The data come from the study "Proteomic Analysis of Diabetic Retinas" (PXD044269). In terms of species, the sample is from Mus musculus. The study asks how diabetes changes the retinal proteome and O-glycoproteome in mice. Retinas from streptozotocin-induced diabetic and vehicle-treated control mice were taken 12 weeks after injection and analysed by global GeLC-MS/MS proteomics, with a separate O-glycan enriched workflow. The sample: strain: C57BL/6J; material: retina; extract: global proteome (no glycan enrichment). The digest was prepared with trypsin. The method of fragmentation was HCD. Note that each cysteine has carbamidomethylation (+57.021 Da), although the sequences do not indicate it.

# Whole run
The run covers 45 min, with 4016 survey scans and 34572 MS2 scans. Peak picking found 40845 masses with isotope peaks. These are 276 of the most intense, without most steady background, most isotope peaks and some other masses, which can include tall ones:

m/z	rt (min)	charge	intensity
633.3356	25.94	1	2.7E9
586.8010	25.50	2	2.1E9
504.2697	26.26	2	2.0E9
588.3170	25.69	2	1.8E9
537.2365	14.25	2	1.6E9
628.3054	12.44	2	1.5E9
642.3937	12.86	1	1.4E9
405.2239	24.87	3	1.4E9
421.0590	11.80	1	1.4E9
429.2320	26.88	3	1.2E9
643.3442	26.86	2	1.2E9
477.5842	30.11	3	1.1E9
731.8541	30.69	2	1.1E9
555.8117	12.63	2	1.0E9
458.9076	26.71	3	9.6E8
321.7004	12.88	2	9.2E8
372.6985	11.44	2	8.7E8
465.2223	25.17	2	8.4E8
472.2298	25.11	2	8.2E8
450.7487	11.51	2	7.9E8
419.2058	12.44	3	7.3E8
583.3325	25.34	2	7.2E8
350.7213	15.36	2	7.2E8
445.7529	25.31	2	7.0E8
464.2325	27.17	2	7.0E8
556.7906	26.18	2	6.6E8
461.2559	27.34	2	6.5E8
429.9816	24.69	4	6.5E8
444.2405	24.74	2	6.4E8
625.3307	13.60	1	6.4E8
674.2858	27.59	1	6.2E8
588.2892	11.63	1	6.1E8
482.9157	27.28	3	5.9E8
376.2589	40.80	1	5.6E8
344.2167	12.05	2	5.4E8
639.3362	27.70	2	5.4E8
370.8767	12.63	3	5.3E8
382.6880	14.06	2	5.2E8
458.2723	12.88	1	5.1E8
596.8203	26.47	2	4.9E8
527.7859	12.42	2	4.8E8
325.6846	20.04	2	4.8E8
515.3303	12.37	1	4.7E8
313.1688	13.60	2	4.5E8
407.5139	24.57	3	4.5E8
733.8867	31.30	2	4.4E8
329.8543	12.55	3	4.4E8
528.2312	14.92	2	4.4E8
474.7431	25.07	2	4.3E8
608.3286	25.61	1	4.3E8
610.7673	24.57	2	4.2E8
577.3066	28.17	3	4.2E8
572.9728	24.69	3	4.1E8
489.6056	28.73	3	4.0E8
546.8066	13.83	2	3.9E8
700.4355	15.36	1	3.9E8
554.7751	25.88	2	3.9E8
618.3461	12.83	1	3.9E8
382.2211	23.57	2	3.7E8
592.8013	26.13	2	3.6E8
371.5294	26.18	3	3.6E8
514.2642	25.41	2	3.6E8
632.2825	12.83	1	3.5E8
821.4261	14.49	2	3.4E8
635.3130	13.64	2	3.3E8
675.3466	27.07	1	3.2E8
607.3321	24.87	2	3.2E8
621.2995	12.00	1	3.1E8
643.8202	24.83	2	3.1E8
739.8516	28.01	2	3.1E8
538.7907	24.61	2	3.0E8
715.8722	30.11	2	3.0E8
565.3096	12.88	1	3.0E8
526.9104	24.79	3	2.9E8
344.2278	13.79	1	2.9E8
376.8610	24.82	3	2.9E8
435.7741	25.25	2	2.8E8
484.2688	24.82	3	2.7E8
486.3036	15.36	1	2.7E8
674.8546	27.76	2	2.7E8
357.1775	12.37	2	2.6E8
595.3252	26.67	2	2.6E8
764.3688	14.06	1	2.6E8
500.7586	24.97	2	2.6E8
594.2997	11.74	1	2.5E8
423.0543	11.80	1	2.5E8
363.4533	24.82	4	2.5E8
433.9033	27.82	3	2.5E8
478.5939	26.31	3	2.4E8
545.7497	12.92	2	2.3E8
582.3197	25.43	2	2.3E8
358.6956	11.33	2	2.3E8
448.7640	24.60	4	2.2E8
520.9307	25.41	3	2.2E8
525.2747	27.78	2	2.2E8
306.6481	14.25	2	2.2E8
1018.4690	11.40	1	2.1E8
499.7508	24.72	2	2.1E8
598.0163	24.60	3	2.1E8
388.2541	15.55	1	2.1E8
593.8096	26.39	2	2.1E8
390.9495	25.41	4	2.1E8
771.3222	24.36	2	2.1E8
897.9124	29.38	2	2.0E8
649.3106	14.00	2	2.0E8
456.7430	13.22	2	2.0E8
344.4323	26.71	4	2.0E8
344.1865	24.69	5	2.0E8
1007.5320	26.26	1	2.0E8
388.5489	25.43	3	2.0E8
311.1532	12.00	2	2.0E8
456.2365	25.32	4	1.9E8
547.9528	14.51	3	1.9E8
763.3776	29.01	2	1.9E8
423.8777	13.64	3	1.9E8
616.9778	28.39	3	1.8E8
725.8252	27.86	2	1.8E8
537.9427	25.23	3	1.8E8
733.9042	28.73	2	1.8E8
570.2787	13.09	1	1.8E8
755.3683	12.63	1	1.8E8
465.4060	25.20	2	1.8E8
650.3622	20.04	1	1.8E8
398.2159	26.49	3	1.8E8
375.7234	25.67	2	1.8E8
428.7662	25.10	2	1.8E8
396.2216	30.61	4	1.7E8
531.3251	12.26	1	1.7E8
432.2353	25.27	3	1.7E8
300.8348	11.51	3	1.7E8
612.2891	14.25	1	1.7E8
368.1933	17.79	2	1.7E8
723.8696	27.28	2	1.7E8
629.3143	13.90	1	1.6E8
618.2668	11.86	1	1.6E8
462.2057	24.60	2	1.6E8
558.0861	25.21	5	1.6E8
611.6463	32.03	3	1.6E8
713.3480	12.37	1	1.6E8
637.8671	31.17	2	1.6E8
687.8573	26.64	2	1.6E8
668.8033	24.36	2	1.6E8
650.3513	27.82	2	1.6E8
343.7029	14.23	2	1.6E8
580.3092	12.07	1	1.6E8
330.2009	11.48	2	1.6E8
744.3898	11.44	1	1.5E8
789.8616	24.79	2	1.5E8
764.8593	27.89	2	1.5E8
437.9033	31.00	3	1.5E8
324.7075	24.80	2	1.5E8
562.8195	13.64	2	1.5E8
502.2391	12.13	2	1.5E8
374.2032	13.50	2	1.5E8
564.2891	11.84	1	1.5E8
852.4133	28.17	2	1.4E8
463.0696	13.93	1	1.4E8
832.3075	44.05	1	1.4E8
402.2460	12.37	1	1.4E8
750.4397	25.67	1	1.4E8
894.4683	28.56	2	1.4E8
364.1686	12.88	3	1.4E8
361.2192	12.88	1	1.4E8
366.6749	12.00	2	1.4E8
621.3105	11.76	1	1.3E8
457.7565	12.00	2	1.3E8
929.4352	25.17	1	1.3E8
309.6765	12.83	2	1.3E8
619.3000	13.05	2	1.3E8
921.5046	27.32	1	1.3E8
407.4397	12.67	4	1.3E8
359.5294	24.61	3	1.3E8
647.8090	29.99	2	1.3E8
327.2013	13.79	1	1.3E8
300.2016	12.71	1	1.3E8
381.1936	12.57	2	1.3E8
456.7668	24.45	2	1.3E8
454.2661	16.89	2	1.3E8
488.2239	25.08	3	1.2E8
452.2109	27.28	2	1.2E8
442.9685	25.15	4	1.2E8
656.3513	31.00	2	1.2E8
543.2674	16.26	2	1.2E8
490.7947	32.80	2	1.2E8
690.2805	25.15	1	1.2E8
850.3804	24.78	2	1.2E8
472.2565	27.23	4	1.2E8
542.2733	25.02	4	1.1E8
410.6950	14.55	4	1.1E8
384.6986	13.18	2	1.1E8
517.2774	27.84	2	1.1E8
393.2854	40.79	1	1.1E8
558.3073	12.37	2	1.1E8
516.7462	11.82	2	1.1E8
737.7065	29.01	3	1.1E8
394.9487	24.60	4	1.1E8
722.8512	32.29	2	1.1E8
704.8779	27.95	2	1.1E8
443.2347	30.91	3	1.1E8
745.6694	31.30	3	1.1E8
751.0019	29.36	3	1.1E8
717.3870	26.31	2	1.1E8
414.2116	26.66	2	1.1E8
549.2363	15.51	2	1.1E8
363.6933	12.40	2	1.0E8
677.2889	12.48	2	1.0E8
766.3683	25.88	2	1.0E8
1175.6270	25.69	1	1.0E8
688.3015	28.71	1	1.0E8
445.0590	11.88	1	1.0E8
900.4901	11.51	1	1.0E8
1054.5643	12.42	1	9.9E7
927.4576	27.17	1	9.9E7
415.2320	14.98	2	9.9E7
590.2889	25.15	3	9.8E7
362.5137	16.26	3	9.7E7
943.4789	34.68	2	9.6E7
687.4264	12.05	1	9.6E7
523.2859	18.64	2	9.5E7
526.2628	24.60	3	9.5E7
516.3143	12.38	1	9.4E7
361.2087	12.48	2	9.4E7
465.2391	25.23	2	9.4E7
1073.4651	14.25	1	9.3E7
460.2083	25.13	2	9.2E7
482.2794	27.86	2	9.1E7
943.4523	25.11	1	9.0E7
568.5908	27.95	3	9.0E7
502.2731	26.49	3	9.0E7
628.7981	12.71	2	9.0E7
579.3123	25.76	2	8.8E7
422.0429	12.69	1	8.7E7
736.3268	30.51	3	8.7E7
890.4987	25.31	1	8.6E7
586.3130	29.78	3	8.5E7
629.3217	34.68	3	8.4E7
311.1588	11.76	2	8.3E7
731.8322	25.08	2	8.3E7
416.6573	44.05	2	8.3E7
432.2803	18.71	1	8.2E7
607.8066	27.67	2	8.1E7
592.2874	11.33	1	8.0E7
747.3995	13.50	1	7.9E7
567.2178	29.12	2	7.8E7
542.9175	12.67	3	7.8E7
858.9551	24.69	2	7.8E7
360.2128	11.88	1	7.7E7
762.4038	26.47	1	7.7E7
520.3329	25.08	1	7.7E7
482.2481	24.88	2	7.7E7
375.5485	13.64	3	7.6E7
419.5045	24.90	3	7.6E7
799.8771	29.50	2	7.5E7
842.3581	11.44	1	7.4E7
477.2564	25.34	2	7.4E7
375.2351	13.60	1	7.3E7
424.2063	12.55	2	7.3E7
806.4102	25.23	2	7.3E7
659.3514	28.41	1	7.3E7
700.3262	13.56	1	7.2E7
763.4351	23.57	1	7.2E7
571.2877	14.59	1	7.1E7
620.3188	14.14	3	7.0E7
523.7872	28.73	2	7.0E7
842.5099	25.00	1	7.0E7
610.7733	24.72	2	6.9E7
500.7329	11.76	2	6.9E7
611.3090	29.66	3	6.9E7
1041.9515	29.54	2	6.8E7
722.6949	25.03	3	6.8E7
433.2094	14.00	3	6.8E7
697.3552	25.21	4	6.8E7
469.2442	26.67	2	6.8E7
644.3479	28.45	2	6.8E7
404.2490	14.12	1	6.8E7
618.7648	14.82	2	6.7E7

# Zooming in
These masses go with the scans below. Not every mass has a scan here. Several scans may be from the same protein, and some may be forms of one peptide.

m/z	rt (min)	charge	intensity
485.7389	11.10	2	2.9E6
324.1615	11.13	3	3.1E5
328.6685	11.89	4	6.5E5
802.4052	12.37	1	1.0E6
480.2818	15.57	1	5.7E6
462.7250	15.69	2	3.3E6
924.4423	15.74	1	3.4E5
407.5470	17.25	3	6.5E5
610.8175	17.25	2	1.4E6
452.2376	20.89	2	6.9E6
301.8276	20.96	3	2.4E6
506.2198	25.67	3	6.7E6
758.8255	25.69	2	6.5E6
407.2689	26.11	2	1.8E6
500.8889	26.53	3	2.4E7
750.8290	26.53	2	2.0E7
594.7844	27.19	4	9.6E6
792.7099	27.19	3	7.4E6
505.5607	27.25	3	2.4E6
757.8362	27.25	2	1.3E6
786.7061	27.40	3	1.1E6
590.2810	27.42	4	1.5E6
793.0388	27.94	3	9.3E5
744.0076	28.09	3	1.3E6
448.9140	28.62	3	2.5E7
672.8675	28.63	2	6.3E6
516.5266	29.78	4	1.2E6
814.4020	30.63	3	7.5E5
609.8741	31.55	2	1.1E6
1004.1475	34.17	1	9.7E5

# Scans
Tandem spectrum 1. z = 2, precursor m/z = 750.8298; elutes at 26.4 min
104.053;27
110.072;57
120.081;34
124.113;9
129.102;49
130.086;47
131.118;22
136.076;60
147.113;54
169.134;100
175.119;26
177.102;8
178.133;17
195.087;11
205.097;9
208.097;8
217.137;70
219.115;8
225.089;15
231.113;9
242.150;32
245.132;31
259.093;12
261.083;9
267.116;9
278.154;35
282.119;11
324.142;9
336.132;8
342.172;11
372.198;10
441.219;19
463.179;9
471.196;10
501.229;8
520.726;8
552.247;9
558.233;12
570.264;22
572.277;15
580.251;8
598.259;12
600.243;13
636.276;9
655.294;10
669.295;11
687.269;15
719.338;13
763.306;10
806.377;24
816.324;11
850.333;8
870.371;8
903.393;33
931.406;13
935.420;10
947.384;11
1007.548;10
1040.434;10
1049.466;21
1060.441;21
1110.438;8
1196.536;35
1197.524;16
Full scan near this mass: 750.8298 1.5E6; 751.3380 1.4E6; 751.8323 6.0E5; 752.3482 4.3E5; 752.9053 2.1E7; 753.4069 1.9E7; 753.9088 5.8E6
Leading candidate: LMESHGFEEYMK
Posterior probability: 99%
Peak labels: 217.137 a2 | 136.076 Y immonium | 110.072 H immonium | 147.113 y1 | 129.102 y1-H2O | 130.086 y1-NH3 | 278.154 y2 | 120.081 F immonium | 903.393 y7 | 245.132 b2 | 104.053 M immonium | 570.264 y4 | 1060.441 b9 | 441.219 y3 | 931.406 b8 | 259.093 internal EE | 598.259 b5 | 195.087 internal HG | 282.119 internal SHG | 655.294 b6 | 471.196 internal HGFE | 1040.434 y8 | 463.179 internal GFEE | 205.097 internal GF | 552.247 y4-H2O | 520.726 y8++ | 177.102 internal GF-CO | 1110.438 y9-NH3 | 580.251 b5-H2O

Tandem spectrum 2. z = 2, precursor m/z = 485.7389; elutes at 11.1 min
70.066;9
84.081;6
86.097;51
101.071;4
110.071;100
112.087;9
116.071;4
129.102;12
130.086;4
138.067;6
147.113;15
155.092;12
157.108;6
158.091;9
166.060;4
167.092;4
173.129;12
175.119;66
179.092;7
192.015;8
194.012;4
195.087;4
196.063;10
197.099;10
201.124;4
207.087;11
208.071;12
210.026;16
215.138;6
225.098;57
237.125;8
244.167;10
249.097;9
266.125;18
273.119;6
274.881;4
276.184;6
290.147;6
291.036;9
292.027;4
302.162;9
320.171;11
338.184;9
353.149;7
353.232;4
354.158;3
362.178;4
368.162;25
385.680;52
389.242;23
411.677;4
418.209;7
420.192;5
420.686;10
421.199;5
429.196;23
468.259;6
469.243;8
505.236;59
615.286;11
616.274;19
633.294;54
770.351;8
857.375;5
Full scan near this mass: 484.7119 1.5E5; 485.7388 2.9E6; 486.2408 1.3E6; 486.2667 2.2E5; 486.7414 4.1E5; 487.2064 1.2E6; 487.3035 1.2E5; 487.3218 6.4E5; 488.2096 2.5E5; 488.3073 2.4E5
Leading candidate: ISHQSQDR
Posterior probability: 99%
Peak labels: 110.071 H immonium | 175.119 y1 | 505.236 y4 | 225.098 internal SH | 633.294 y5 | 385.680 y6++ | 86.097 L/I immonium | 429.196 y7++ | 616.274 y5-NH3 | 266.125 internal HQ | 173.129 a2 | 615.286 y5-H2O | 320.171 b3-H2O | 207.087 internal SH-H2O | 420.686 y7-NH3++ | 158.091 y1-NH3 | 112.087 R-NH3 immonium | 338.184 b3 | 770.351 y6 | 418.209 y3 | 273.119 y2-NH3 | 157.108 y1-H2O | 290.147 y2 | 857.375 y7 | 420.192 y7-H2O++ | 201.124 b2 | 101.071 Q immonium

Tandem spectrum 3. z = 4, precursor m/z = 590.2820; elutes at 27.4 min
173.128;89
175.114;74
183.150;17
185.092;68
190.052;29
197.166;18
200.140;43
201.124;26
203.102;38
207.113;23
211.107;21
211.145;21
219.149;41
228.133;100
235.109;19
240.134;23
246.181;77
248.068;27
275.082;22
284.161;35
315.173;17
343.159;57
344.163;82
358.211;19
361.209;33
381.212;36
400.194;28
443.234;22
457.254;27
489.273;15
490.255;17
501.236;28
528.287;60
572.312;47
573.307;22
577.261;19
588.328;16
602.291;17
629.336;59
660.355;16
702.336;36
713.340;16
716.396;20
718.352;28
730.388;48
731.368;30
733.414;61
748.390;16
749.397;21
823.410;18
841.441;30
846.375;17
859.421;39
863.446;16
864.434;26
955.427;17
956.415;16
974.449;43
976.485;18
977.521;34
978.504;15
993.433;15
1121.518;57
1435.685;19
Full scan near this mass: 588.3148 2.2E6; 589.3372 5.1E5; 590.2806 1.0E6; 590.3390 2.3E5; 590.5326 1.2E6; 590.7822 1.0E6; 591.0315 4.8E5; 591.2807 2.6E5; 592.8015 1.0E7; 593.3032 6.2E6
Leading candidate: TTVFSCNLGEKFDETTAD[Dehydrated]GRK
Posterior probability: 85%
Also possible: other - 15%
Peak labels: 185.092 b2-H2O | 528.287 y5 | 629.336 y6 | 1121.518 y10 | 730.388 y7 | 974.449 y9 | 859.421 y8 | 203.102 b2 | 284.161 b3-H2O | 718.352 y13++ | 457.254 y4 | 1435.685 y13 | 823.410 y15-NH3++ | 315.173 y6++ | 955.427 y17++

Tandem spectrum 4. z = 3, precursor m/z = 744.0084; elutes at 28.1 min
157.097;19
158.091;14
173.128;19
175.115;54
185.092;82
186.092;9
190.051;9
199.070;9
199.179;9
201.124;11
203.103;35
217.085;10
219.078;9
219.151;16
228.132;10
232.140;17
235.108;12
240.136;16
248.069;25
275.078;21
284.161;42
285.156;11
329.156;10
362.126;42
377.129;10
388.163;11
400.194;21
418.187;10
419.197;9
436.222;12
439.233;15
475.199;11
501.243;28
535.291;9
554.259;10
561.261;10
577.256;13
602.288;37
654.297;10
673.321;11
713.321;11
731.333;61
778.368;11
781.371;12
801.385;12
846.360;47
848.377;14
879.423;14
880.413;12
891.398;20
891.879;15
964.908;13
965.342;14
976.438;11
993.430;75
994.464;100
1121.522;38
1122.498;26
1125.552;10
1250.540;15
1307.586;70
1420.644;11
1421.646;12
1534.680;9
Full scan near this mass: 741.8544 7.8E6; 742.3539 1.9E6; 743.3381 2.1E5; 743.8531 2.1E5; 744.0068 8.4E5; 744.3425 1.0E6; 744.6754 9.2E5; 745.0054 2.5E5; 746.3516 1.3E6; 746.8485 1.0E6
Compared with scan 3, the neutral mass is about 128.10 Da lighter. Shared peaks include scan 3's b2. Shifted by that mass: scan 3's y4 to 329.156 (y3 here), y5 to 400.194 (y4 here), y6 to 501.243 (y5 here), y7 to 602.288 (y6 here), y8 to 731.333 (y7 here).
Leading candidate: TTVFSCNLGEKFDETTAD[Dehydrated]GR
Posterior probability: 90%
Peak labels: 185.092 b2-H2O | 993.430 y9 | 1307.586 y12 | 731.333 y7 | 846.360 y8 | 284.161 b3-H2O | 1121.522 y10 | 602.288 y6 | 203.103 b2 | 501.243 y5 | 248.069 internal SC | 275.078 internal CN | 400.194 y4 | 891.398 y16++ | 173.128 internal TV-CO | 232.140 y2 | 158.091 y1-NH3 | 235.108 internal FS | 201.124 internal TV | 388.163 internal CNL | 285.156 internal NLG | 475.199 internal SCNL | 713.321 y7-H2O | 329.156 y3 | 228.132 internal NL | 654.297 y12++ | 561.261 y10++

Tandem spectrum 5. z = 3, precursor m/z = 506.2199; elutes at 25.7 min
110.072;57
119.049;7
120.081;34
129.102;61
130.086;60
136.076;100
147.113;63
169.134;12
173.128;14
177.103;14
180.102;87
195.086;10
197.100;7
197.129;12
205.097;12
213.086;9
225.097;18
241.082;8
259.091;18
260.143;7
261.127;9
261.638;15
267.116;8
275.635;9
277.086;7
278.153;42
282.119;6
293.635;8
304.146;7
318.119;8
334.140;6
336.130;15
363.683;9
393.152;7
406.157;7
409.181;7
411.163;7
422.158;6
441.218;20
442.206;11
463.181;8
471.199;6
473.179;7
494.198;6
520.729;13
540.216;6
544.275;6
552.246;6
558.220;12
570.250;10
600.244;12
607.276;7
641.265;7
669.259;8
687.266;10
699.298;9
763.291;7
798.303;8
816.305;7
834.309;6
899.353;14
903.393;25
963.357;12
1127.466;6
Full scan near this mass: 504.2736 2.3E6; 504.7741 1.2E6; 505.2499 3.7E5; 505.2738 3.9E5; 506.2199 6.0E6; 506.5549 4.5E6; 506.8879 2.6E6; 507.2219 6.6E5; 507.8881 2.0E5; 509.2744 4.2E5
Compared with scan 1, the neutral mass is about 15.99 Da heavier. Recurring here: that scan's y1, y2, y3, y7 and y8++. Moved by the same mass: scan 1's b2 to 261.127.
Leading candidate: LM[Oxidation]ESHGFEEYMK
Posterior probability: 99%
Peak labels: 136.076 Y immonium | 147.113 y1 | 129.102 y1-H2O | 130.086 y1-NH3 | 110.072 H immonium | 278.153 y2 | 120.081 F immonium | 903.393 y7 | 441.218 y3 | 225.097 internal SH | 259.091 internal EE | 177.103 internal GF-CO | 520.729 y8++ | 205.097 internal GF | 197.129 b2-CH4SO | 195.086 internal HG | 261.127 b2 | 699.298 y5 | 241.082 internal EE-H2O | 463.181 internal GFEE | 411.163 internal ESHG | 277.086 internal M[Oxidation]E | 260.143 y2-H2O | 471.199 internal HGFE | 422.158 internal EEY | 334.140 internal GFE | 282.119 internal SHG | 552.246 y4-H2O

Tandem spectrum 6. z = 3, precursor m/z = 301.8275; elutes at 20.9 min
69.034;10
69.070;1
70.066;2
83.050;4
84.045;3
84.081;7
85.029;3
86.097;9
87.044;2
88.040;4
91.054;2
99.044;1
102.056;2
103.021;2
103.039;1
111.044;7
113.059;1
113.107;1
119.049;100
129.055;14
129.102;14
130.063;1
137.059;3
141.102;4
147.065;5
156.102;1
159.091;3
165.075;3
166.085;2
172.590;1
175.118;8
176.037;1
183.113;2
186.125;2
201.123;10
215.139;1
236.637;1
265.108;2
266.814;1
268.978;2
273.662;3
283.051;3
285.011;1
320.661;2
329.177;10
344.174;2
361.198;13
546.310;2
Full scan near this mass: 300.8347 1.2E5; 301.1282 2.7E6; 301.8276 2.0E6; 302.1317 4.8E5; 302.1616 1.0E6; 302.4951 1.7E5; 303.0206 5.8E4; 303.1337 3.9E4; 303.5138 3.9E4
Leading candidate: DLEGKWR
Posterior probability: 90%
Peak labels: 361.198 y2 | 201.123 a2 | 329.177 y5-H2O++ | 86.097 L/I immonium | 175.118 y1 | 84.081 K-NH3 immonium | 88.040 a1 | 159.091 W immonium | 273.662 y4++ | 84.045 E-H2O immonium | 102.056 E immonium | 546.310 y4 | 344.174 y2-NH3 | 236.637 y3-NH3++ | 172.590 y2-NH3++

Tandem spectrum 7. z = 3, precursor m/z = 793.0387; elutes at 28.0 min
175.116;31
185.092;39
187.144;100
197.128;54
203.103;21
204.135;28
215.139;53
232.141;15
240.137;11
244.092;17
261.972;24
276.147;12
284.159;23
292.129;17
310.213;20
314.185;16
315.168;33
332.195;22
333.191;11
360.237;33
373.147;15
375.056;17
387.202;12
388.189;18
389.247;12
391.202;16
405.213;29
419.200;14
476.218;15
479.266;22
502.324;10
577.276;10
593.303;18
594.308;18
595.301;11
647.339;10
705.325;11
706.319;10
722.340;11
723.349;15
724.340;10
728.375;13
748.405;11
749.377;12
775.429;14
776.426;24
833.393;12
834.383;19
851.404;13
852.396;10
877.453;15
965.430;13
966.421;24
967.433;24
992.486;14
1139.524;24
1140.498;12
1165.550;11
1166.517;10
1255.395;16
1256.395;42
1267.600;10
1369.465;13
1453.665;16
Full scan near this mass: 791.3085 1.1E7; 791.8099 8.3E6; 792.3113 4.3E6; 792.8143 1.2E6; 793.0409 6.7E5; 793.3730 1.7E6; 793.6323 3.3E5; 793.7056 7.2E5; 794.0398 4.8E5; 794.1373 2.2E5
Leading candidate: TTVFSCN[Deamidated]LGEKFDETTADGRK
Posterior probability: 70%
Also possible: other - 30%
Peak labels: 185.092 b2-H2O | 315.168 y6-H2O++ | 360.237 y3 | 1139.524 y10 | 284.159 b3-H2O | 203.103 b2 | 1453.665 y13 | 877.453 y8 | 748.405 y7 | 647.339 y6

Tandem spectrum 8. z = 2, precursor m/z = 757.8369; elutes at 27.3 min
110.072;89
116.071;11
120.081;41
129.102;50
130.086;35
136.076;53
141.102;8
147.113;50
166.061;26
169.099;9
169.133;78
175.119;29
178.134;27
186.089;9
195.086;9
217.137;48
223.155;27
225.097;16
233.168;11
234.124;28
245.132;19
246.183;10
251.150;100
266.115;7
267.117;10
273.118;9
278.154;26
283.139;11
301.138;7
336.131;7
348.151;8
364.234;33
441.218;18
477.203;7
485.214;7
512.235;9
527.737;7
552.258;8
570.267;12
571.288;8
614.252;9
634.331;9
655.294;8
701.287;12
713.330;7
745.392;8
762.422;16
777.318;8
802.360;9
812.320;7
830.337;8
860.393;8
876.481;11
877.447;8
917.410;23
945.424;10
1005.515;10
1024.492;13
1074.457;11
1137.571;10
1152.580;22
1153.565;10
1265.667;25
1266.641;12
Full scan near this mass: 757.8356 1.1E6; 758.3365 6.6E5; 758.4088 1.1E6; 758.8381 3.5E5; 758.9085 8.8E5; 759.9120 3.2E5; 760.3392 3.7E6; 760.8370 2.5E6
Compared with scan 1, this peptide measures about 14.01 Da heavier. Shared peaks include that scan's b2, b6, y1, y2, y3 and y4. Shifted by that mass, divided by the ion's charge: that scan's b8 to 945.424, b9 to 1074.457, y7 to 917.410, y8++ to 527.737.
Leading candidate: LMESHGFE[Methyl]EYMK
Posterior probability: 90%
Peak labels: 110.072 H immonium | 136.076 Y immonium | 129.102 y1-H2O | 147.113 y1 | 217.137 a2 | 120.081 F immonium | 130.086 y1-NH3 | 278.154 y2 | 917.410 y7 | 245.132 b2 | 441.218 y3 | 570.267 y4 | 701.287 y11++ | 1074.457 b9 | 945.424 b8 | 802.360 b7 | 655.294 b6 | 552.258 y4-H2O | 860.393 y6 | 477.203 internal GFE[Methyl]E | 527.737 y8++ | 485.214 internal HGFE[Methyl] | 713.330 y5

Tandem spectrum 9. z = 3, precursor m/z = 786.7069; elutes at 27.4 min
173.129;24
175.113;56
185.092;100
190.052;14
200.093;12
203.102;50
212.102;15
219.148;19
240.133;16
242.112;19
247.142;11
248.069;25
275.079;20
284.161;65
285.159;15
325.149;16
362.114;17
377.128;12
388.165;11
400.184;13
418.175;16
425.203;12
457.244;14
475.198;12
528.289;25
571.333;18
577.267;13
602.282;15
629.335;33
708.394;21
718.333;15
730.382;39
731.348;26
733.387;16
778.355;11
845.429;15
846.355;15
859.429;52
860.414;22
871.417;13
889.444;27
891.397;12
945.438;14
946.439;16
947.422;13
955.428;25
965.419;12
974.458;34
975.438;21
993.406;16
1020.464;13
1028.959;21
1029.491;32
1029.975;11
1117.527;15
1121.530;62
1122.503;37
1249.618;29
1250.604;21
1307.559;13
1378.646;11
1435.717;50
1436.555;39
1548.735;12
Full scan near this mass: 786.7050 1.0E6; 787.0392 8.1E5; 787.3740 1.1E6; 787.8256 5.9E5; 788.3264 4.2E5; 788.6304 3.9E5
Same neutral mass as scan 3, at another charge and at about the same time. The peaks in common include that scan's y4, y5, y6, y7, y8, y9, y10 and y17++.
Leading candidate: TTVFSCNLGEKFDETTAD[Dehydrated]GRK
Posterior probability: 80%
Also possible: other - 20%
Peak labels: 185.092 b2-H2O | 284.161 b3-H2O | 1121.530 y10 | 859.429 y8 | 203.102 b2 | 730.382 y7 | 974.458 y9 | 629.335 y6 | 1249.618 y11 | 528.289 y5 | 248.069 internal SC | 955.428 y17++ | 1028.959 y18++ | 275.079 internal CN | 219.148 internal VF-CO | 362.114 internal SCN | 946.439 y17-H2O++ | 718.333 y13++ | 457.244 y4 | 1020.464 y18-NH3++ | 475.198 internal SCNL | 1548.735 y14 | 388.165 internal CNL | 247.142 internal VF | 1378.646 y12

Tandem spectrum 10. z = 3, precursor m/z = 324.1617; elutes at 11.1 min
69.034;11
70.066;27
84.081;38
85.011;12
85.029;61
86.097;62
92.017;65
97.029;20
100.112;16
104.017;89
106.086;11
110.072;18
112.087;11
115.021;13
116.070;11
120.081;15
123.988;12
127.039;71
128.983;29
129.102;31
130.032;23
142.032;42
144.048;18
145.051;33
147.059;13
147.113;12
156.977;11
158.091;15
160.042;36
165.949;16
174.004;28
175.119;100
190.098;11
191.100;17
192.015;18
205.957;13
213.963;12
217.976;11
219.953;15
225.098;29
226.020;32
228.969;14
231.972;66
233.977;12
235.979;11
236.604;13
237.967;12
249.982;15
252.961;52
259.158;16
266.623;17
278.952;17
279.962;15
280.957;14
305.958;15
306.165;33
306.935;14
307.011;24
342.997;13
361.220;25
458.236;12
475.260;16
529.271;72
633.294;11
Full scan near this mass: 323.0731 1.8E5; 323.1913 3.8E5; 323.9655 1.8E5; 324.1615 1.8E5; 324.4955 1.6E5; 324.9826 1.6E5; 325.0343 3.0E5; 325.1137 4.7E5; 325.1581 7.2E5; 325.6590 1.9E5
Leading candidate: ISHQSQDR
Posterior probability: 85%
Also possible: other - 15%
Peak labels: 175.119 y1 | 86.097 L/I immonium | 110.072 H immonium | 158.091 y1-NH3 | 112.087 R-NH3 immonium | 633.294 y5

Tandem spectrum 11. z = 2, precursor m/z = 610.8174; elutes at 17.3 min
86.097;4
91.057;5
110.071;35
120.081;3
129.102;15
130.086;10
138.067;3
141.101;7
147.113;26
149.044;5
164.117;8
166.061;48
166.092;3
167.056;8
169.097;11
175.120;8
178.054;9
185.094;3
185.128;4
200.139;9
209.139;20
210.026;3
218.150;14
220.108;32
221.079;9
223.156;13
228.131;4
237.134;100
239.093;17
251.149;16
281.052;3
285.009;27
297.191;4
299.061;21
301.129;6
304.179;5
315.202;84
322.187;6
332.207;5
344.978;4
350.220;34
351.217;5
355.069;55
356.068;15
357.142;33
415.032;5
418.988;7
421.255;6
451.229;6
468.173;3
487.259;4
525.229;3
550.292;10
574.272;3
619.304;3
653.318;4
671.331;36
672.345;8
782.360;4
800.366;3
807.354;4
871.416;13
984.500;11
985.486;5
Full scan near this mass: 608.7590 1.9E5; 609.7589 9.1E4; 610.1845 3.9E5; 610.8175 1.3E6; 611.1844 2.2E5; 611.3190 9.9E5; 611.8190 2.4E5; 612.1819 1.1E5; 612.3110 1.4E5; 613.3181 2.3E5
Leading candidate: VHLAEPSGDPAK
Posterior probability: 99%
Peak labels: 237.134 b2 | 315.202 y3 | 671.331 y7 | 110.071 H immonium | 350.220 b3 | 357.142 internal PSGD | 147.113 y1 | 209.139 a2 | 251.149 internal HL | 129.102 y1-H2O | 218.150 y2 | 223.156 internal HL-CO | 871.416 y9 | 984.500 y10 | 169.097 internal PA | 130.086 y1-NH3 | 550.292 b5 | 200.139 y2-H2O | 141.101 internal PA-CO | 451.229 internal HLAE | 322.187 internal HLA | 421.255 b4 | 985.486 b10-H2O | 332.207 b3-H2O | 86.097 L/I immonium | 297.191 y3-H2O | 782.360 y8-H2O | 653.318 y7-H2O | 185.128 internal LA | 800.366 y8 | 525.229 internal PSGDPA

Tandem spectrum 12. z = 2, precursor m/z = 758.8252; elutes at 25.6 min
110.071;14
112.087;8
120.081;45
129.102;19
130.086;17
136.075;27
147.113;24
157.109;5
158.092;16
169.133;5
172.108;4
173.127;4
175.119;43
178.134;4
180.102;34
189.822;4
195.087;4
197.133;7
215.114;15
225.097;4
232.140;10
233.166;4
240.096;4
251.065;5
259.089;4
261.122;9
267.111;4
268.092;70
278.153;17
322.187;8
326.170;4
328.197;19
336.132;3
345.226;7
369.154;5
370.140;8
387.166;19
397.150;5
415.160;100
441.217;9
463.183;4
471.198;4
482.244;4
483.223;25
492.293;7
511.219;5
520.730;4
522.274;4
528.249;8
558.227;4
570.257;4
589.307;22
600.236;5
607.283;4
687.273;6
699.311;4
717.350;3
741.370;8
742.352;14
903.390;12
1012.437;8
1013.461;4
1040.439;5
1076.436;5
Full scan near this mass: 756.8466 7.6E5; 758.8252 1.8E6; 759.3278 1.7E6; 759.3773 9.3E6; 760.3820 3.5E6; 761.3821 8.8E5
The same neutral mass as scan 5, at another charge and at about the same time. The peaks in common include that scan's b2, y1, y2, y3, y5, y7 and y8++.
Leading candidate: LM[Oxidation]ESHGFEEYMK
Posterior probability: 99%
Peak labels: 120.081 F immonium | 136.075 Y immonium | 147.113 y1 | 129.102 y1-H2O | 130.086 y1-NH3 | 278.153 y2 | 110.071 H immonium | 903.390 y7 | 441.217 y3 | 261.122 b2 | 1012.437 b9-CH4SO | 1040.439 y8 | 1076.436 b9 | 570.257 y4 | 463.183 internal GFEE | 520.730 y8++ | 699.311 y5 | 326.170 b3-CH4SO | 471.198 internal HGFE | 607.283 b6-CH4SO

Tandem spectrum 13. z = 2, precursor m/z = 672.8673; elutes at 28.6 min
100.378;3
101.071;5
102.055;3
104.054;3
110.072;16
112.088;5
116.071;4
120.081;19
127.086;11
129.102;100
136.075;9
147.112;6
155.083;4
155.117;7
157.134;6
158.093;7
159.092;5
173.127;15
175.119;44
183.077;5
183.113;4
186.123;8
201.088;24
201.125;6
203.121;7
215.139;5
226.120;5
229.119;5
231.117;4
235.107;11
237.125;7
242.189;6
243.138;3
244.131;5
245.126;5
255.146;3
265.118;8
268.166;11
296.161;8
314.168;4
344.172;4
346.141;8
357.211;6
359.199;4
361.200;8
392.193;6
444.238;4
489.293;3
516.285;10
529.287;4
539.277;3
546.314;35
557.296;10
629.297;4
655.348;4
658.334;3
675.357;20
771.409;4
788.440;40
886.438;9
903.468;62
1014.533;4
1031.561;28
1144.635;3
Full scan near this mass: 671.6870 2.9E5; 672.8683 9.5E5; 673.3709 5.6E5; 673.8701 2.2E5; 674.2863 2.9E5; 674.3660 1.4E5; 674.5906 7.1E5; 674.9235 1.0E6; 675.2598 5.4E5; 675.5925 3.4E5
Compared with scan 6, the neutral mass is about 441.26 Da heavier. Shared peaks include scan 6's y1, y2 and y4.
Leading candidate: [Acetyl]-ASLKDLEGKWR
Posterior probability: 99%
Peak labels: 903.468 y7 | 175.119 y1 | 788.440 y6 | 546.314 y4 | 1031.561 y8 | 201.088 b2 | 675.357 y5 | 173.127 internal SL-CO | 557.296 b5 | 516.285 y8++ | 886.438 y7-NH3 | 296.161 b3-H2O | 361.200 y2 | 186.123 internal GK | 158.093 y1-NH3 | 357.211 internal LKD | 201.125 internal SL | 244.131 internal KD | 183.077 b2-H2O | 159.092 W immonium | 112.088 R-NH3 immonium | 229.119 internal DL | 771.409 y6-NH3 | 1014.533 y8-NH3 | 344.172 y2-NH3 | 529.287 y4-NH3 | 314.168 b3 | 183.113 internal SL-H2O | 489.293 y3 | 658.334 y5-NH3 | 539.277 b5-H2O | 102.055 E immonium

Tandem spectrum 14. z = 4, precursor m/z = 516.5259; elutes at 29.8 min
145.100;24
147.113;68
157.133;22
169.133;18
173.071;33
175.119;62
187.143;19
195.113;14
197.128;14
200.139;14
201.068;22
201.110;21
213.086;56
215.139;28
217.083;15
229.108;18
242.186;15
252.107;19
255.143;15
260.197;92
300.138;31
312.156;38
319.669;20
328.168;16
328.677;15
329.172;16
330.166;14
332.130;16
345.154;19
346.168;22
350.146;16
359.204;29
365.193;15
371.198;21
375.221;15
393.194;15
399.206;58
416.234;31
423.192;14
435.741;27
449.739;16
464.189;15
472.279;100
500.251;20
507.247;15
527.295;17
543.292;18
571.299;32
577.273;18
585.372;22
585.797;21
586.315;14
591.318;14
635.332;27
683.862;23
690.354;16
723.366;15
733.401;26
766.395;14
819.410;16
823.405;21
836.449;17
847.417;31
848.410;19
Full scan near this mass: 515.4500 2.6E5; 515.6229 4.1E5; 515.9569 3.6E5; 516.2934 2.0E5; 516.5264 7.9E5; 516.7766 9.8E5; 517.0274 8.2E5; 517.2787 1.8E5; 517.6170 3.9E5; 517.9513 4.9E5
Leading candidate: M[Oxidation]VVAKE[Dehydrated]ELDTLLNHPDIK
Posterior probability: 35%
Also possible: M[Oxidation]VVAKEE[Dehydrated]LDTLLNHPDIK - 25%; M[Oxidation]VVAKEELD[Dehydrated]TLLNHPDIK - 10%; other - 30%
Positional isomers that this scan does not fully resolve.
Peak labels (best match): 472.279 y4 | 260.197 y2 | 147.113 y1 | 399.206 b4-H2O | 312.156 internal LDT-H2O | 319.669 b6-H2O++ | 836.449 y7 | 527.295 b5-H2O | 350.146 internal HPD | 449.739 b8++ | 328.168 b3-H2O | 464.189 internal NHPD | 365.193 internal LNH | 723.366 y6 | 507.247 b9++ | 328.677 b6++ | 393.194 b7++ | 375.221 y3 | 242.186 y2-H2O | 330.166 internal LDT | 591.318 y5-H2O

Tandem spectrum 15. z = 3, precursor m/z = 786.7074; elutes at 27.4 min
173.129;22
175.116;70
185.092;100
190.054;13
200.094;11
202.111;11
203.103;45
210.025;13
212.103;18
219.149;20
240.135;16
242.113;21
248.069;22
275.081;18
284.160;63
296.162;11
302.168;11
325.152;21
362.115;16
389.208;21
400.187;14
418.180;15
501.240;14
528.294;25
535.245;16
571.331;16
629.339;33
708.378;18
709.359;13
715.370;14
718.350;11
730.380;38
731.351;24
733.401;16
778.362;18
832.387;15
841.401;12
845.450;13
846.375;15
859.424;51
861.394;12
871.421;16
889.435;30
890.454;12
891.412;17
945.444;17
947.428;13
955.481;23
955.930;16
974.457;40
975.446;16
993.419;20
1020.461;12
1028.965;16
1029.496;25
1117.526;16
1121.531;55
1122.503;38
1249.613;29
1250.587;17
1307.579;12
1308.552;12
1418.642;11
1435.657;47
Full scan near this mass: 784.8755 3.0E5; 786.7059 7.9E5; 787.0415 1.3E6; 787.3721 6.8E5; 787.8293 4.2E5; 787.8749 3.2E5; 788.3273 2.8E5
The same neutral mass as scan 3, in a different charge state and at about the same time. Shared peaks include scan 3's y5, y6, y7, y8, y9, y10, y13 and y13++.
Leading candidate: TTVFSCNLGEKFDETTAD[Dehydrated]GRK
Posterior probability: 80%
Also possible: other - 20%
Peak labels: 185.092 b2-H2O | 284.160 b3-H2O | 1121.531 y10 | 859.424 y8 | 1435.657 y13 | 203.103 b2 | 974.457 y9 | 730.380 y7 | 629.339 y6 | 1249.613 y11 | 528.294 y5 | 248.069 internal SC | 275.081 internal CN | 362.115 internal SCN | 1028.965 y18++ | 1020.461 y18-NH3++ | 841.401 y8-H2O | 718.350 y13++ | 302.168 b3 | 1418.642 y13-NH3

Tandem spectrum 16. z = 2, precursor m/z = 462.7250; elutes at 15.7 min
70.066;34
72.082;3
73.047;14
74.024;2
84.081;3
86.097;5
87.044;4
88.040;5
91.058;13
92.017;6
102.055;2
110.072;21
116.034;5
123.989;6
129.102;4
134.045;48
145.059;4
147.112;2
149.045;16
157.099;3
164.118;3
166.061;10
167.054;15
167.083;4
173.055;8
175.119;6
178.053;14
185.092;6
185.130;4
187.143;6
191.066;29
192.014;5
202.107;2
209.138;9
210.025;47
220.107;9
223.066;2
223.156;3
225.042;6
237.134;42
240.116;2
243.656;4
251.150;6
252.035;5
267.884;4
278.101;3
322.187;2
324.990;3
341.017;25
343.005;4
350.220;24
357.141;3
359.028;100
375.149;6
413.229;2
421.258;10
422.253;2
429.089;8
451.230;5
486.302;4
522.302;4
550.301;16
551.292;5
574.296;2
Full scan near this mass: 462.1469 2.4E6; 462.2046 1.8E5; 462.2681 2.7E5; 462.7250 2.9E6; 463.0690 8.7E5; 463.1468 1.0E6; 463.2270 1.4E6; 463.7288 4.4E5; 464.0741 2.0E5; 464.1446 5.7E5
Against scan 11, this peptide measures about 296.18 Da lighter. The peaks in common include scan 11's b2, b3, b4 and b5. Shifted by that mass: scan 11's y7 to 375.149 (y4 here).
Leading candidate: VHLAEPSGD
Posterior probability: 99%
Peak labels: 134.045 y1 | 237.134 b2 | 70.066 P immonium | 191.066 y2 | 350.220 b3 | 110.072 H immonium | 550.301 b5 | 421.258 b4 | 209.138 a2 | 173.055 y2-H2O | 375.149 y4 | 451.230 internal HLAE | 86.097 L/I immonium | 88.040 D immonium | 116.034 y1-H2O | 522.302 a5 | 278.101 y3 | 357.141 y4-H2O | 72.082 V immonium | 322.187 internal HLA | 102.055 E immonium

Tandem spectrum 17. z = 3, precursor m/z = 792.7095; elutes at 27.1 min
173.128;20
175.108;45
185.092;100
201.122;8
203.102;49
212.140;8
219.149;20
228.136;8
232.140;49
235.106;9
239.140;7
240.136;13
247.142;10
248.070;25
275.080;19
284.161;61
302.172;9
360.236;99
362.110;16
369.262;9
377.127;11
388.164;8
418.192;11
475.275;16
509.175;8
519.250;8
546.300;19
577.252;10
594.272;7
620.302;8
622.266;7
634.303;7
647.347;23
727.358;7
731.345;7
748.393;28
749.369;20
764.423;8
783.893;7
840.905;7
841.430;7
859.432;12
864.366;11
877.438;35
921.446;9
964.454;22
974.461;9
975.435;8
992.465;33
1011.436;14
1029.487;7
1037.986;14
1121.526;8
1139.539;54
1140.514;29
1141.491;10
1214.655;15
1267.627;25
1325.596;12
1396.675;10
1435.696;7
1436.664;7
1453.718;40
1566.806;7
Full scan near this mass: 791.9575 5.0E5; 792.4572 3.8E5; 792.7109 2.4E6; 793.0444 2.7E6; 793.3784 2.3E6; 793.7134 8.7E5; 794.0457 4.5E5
Compared with scan 3, the neutral mass is about 18.01 Da heavier. The peaks in common include scan 3's b2. Moved by the same mass: that scan's y5 to 546.300, y6 to 647.347, y7 to 748.393, y8 to 877.438, y9 to 992.465.
Leading candidate: TTVFSCNLGEKFDETTADGRK
Posterior probability: 99%
Peak labels: 185.092 b2-H2O | 360.236 y3 | 284.161 b3-H2O | 1139.539 y10 | 203.102 b2 | 175.108 a2 | 877.438 y8 | 992.465 y9 | 748.393 y7 | 248.070 internal SC | 1267.627 y11 | 647.347 y6 | 964.454 y17++ | 219.149 internal VF-CO | 173.128 internal TV-CO | 275.080 internal CN | 546.300 y5 | 362.110 internal SCN | 1037.986 y18++ | 859.432 y8-H2O | 1396.675 y12 | 247.142 internal VF | 302.172 b3 | 974.461 y9-H2O | 235.106 internal FS | 201.122 internal TV | 388.164 internal CNL | 975.435 y9-NH3 | 1121.526 y10-H2O | 228.136 internal NL | 1436.664 y13-NH3 | 1435.696 y13-H2O | 727.358 y13++ | 783.893 y14++ | 840.905 y15++

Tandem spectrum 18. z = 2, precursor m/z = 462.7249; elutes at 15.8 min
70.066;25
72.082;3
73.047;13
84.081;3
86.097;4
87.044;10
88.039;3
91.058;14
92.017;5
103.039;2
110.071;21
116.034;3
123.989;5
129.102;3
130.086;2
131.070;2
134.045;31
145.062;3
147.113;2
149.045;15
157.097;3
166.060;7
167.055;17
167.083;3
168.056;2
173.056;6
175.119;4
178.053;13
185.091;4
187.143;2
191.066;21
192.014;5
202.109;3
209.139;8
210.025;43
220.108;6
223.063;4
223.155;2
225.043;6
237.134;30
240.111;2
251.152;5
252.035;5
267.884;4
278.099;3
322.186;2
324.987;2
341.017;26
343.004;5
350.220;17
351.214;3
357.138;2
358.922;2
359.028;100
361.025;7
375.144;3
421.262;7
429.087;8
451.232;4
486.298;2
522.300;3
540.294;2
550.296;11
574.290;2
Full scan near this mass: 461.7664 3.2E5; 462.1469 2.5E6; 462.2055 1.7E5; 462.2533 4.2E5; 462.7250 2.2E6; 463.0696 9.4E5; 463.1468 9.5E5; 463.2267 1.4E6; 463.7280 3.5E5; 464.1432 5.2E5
Same precursor as scan 16 and at about the same time. The peaks in common include scan 16's b2, b3, b4, b5, y1, y2, y3 and y4.
Leading candidate: VHLAEPSGD
Posterior probability: 99%
Peak labels: 134.045 y1 | 237.134 b2 | 70.066 P immonium | 110.071 H immonium | 191.066 y2 | 350.220 b3 | 550.296 b5 | 209.139 a2 | 421.262 b4 | 173.056 y2-H2O | 451.232 internal HLAE | 86.097 L/I immonium | 522.300 a5 | 116.034 y1-H2O | 88.039 D immonium | 375.144 y4 | 72.082 V immonium | 278.099 y3 | 357.138 y4-H2O | 322.186 internal HLA

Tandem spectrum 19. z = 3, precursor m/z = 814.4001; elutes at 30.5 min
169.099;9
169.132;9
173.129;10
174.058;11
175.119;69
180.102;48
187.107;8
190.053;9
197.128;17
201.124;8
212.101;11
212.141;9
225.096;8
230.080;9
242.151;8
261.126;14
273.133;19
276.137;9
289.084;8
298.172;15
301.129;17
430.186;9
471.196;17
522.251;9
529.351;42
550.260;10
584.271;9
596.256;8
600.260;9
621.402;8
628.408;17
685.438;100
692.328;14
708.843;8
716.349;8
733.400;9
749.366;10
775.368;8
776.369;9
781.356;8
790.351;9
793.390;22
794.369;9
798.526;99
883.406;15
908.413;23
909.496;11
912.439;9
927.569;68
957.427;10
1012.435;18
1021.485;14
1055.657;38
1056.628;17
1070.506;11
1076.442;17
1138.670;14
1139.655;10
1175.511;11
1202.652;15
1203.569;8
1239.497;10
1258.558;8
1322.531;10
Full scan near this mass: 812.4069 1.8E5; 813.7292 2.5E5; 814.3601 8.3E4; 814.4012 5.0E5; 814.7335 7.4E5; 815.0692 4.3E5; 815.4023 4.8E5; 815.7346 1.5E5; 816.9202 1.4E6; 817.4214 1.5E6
Leading candidate: LM[Oxidation]ESHGFEEYM[Oxidation]KELGVGLALR
Posterior probability: 99%
Peak labels: 685.438 y7 | 798.526 y8 | 175.119 y1 | 927.569 y9 | 529.351 y5 | 1055.657 y10 | 1012.435 b9-CH4SO | 628.408 y6 | 1076.442 b9 | 197.128 b2-CH4SO | 471.196 internal HGFE | 261.126 b2 | 1322.531 b11-CH4SO | 1239.497 b10 | 550.260 b5-CH4SO | 276.137 internal M[Oxidation]K | 596.256 b5-H2O | 242.151 internal GLA

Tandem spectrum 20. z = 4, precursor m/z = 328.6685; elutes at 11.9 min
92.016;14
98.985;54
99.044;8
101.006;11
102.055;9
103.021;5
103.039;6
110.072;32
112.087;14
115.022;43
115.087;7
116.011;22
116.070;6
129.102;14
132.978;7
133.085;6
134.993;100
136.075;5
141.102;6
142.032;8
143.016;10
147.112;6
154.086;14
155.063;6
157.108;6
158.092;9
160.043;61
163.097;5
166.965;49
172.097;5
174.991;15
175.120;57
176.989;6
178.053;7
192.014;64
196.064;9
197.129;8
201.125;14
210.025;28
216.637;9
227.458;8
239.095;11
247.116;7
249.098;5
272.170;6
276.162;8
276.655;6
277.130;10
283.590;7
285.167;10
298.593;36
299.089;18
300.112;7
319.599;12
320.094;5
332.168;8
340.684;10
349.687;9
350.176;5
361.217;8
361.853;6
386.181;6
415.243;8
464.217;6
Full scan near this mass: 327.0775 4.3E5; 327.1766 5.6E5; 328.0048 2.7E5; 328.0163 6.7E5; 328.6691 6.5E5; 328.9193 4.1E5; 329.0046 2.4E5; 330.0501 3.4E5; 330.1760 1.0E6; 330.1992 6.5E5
Leading candidate: DLRNDEHTRR
Posterior probability: 99%
Peak labels: 175.120 y1 | 110.072 H immonium | 112.087 R-NH3 immonium | 201.125 a2 | 285.167 y4++ | 340.684 y5-H2O++ | 158.092 y1-NH3 | 349.687 y5++ | 216.637 y3++ | 102.055 E immonium | 415.243 y3-NH3 | 276.162 y4-H2O++ | 464.217 y7++ | 276.655 y4-NH3++ | 157.108 y1-H2O | 361.853 y8+++

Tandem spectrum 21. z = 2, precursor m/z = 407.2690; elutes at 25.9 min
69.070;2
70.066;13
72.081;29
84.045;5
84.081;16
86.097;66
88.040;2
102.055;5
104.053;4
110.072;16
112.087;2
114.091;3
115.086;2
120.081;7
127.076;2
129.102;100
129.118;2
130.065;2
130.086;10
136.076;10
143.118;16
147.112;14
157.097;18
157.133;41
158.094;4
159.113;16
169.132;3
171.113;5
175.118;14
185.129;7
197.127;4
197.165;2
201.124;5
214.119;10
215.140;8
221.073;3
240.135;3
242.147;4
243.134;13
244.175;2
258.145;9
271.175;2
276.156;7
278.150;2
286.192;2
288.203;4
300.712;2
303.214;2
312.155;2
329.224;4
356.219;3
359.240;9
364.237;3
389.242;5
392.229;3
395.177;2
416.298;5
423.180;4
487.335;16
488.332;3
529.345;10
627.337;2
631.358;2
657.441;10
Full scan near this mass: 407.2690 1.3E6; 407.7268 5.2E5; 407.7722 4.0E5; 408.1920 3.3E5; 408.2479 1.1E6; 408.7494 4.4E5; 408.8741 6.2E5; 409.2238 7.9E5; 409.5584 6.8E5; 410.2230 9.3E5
Leading candidate: GVGLALRK
Posterior probability: 99%
Peak labels: 129.102 a2 | 86.097 L/I immonium | 157.133 internal LA-CO | 72.081 V immonium | 157.097 b2 | 487.335 y4 | 84.081 K-NH3 immonium | 143.118 internal GL-CO | 147.112 y1 | 214.119 b3 | 657.441 y6 | 130.086 y1-NH3 | 185.129 internal LA | 416.298 y3 | 171.113 internal GL | 329.224 y6++ | 244.175 y4++ | 300.712 y5++ | 112.087 R-NH3 immonium | 303.214 y2

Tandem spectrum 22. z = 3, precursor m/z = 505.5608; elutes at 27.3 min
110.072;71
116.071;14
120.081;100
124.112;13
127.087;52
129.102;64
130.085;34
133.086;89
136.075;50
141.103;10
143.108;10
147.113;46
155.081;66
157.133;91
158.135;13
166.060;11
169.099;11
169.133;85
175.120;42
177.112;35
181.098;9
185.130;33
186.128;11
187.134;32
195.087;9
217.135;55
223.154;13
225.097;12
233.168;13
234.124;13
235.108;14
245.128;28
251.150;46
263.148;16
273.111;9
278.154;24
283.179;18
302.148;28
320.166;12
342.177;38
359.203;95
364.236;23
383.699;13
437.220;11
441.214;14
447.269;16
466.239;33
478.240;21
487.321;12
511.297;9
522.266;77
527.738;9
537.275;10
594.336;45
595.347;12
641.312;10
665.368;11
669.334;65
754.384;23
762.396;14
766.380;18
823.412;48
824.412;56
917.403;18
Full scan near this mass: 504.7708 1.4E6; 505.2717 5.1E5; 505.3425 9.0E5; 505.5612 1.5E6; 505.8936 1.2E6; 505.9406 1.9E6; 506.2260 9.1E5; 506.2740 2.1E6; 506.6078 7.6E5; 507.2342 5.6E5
Leading candidate: LMESHGFE[Methyl]EYMK
Posterior probability: 35%
Also possible: LMESHGFEE[Methyl]YMK - 35%; other - 30%
Positional isomers that this scan does not fully resolve.
Peak labels (best match): 120.081 F immonium | 110.072 H immonium | 129.102 y1-H2O | 217.135 a2 | 136.075 Y immonium | 147.113 y1 | 130.085 y1-NH3 | 245.128 b2 | 278.154 y2 | 917.403 y7 | 441.214 y3 | 527.738 y8++

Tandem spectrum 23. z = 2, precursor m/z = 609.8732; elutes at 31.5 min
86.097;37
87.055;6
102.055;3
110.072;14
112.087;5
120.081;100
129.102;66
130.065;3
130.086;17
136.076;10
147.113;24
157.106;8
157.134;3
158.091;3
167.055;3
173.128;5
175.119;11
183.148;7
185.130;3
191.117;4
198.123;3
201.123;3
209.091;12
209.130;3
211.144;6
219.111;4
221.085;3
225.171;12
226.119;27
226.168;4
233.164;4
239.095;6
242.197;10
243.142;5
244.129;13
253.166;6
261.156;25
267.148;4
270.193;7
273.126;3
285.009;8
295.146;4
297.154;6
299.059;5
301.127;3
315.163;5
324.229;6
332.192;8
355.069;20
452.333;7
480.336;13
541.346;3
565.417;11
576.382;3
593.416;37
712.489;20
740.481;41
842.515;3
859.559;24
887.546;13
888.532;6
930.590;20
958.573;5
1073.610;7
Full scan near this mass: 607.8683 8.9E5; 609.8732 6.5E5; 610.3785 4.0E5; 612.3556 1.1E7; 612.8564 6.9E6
Leading candidate: RIPILFFANK
Posterior probability: 99%
Peak labels: 120.081 F immonium | 129.102 y1-H2O | 740.481 b6 | 593.416 b5 | 86.097 L/I immonium | 261.156 y2 | 147.113 y1 | 859.559 a7 | 930.590 a8 | 712.489 a6 | 130.086 y1-NH3 | 480.336 b4 | 244.129 y2-NH3 | 887.546 b7 | 565.417 a5 | 242.197 a2 | 332.192 y3 | 270.193 b2 | 183.148 internal IP-CO | 452.333 a4 | 211.144 internal IP | 87.055 N immonium | 324.229 internal IPI | 253.166 b2-NH3 | 958.573 b8 | 112.087 R-NH3 immonium | 315.163 y3-NH3 | 267.148 internal FF-CO | 191.117 internal FA-CO | 219.111 internal FA | 295.146 internal FF | 576.382 b5-NH3

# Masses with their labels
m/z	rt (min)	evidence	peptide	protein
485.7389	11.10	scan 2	ISHQSQDR	Phpt1
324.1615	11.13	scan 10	ISHQSQDR	Phpt1
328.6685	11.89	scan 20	DLRNDEHTRR	Rhoa
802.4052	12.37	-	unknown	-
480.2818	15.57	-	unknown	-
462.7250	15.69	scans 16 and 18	VHLAEPSGD	Phpt1
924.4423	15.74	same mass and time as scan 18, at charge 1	VHLAEPSGD	Phpt1
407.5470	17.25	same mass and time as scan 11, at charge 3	VHLAEPSGDPAK	Phpt1
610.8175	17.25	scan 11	VHLAEPSGDPAK	Phpt1
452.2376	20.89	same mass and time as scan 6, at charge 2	DLEGKWR	Fabp5
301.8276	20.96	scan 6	DLEGKWR	Fabp5
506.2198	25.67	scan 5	LM[Oxidation]ESHGFEEYMK	Fabp5
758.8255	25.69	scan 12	LM[Oxidation]ESHGFEEYMK	Fabp5
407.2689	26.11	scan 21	GVGLALRK	Fabp5
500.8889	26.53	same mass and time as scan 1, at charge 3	LMESHGFEEYMK	Fabp5
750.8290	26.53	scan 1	LMESHGFEEYMK	Fabp5
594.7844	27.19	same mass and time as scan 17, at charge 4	TTVFSCNLGEKFDETTADGRK	Fabp5
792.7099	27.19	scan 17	TTVFSCNLGEKFDETTADGRK	Fabp5
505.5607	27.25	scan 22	LMESHGFE[Methyl]EYMK (only a guess)	Fabp5, if the peptide is right
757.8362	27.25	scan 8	LMESHGFE[Methyl]EYMK	Fabp5
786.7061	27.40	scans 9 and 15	TTVFSCNLGEKFDETTAD[Dehydrated]GRK (uncertain)	Fabp5, if the peptide is right
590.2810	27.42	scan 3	TTVFSCNLGEKFDETTAD[Dehydrated]GRK	Fabp5
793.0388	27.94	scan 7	TTVFSCN[Deamidated]LGEKFDETTADGRK (uncertain)	Fabp5, if the peptide is right
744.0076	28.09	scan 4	TTVFSCNLGEKFDETTAD[Dehydrated]GR	Fabp5
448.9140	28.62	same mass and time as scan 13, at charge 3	[Acetyl]-ASLKDLEGKWR	Fabp5
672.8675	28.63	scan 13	[Acetyl]-ASLKDLEGKWR	Fabp5
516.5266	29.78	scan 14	M[Oxidation]VVAKE[Dehydrated]ELDTLLNHPDIK (only a guess)	Arl6, if the peptide is right
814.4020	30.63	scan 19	LM[Oxidation]ESHGFEEYM[Oxidation]KELGVGLALR	Fabp5
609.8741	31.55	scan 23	RIPILFFANK	Arl6
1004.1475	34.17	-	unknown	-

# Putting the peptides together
- Scans 1, 3, 4, 5, 6, 8, 12, 13, 17, 19 and 21: 7 peptides of Fatty acid-binding protein 5 (Fabp5, Q05816). These scans cover residues 2-34 and 62-82 of its 135 residues. Scans 7, 9, 15 and 22 may belong here too.
- Scans 2, 10, 11, 16 and 18: 3 peptides of 14 kDa phosphohistidine phosphatase (Phpt1, Q9DAK9). These scans cover residues 26-37 and 78-85 of its 124 residues.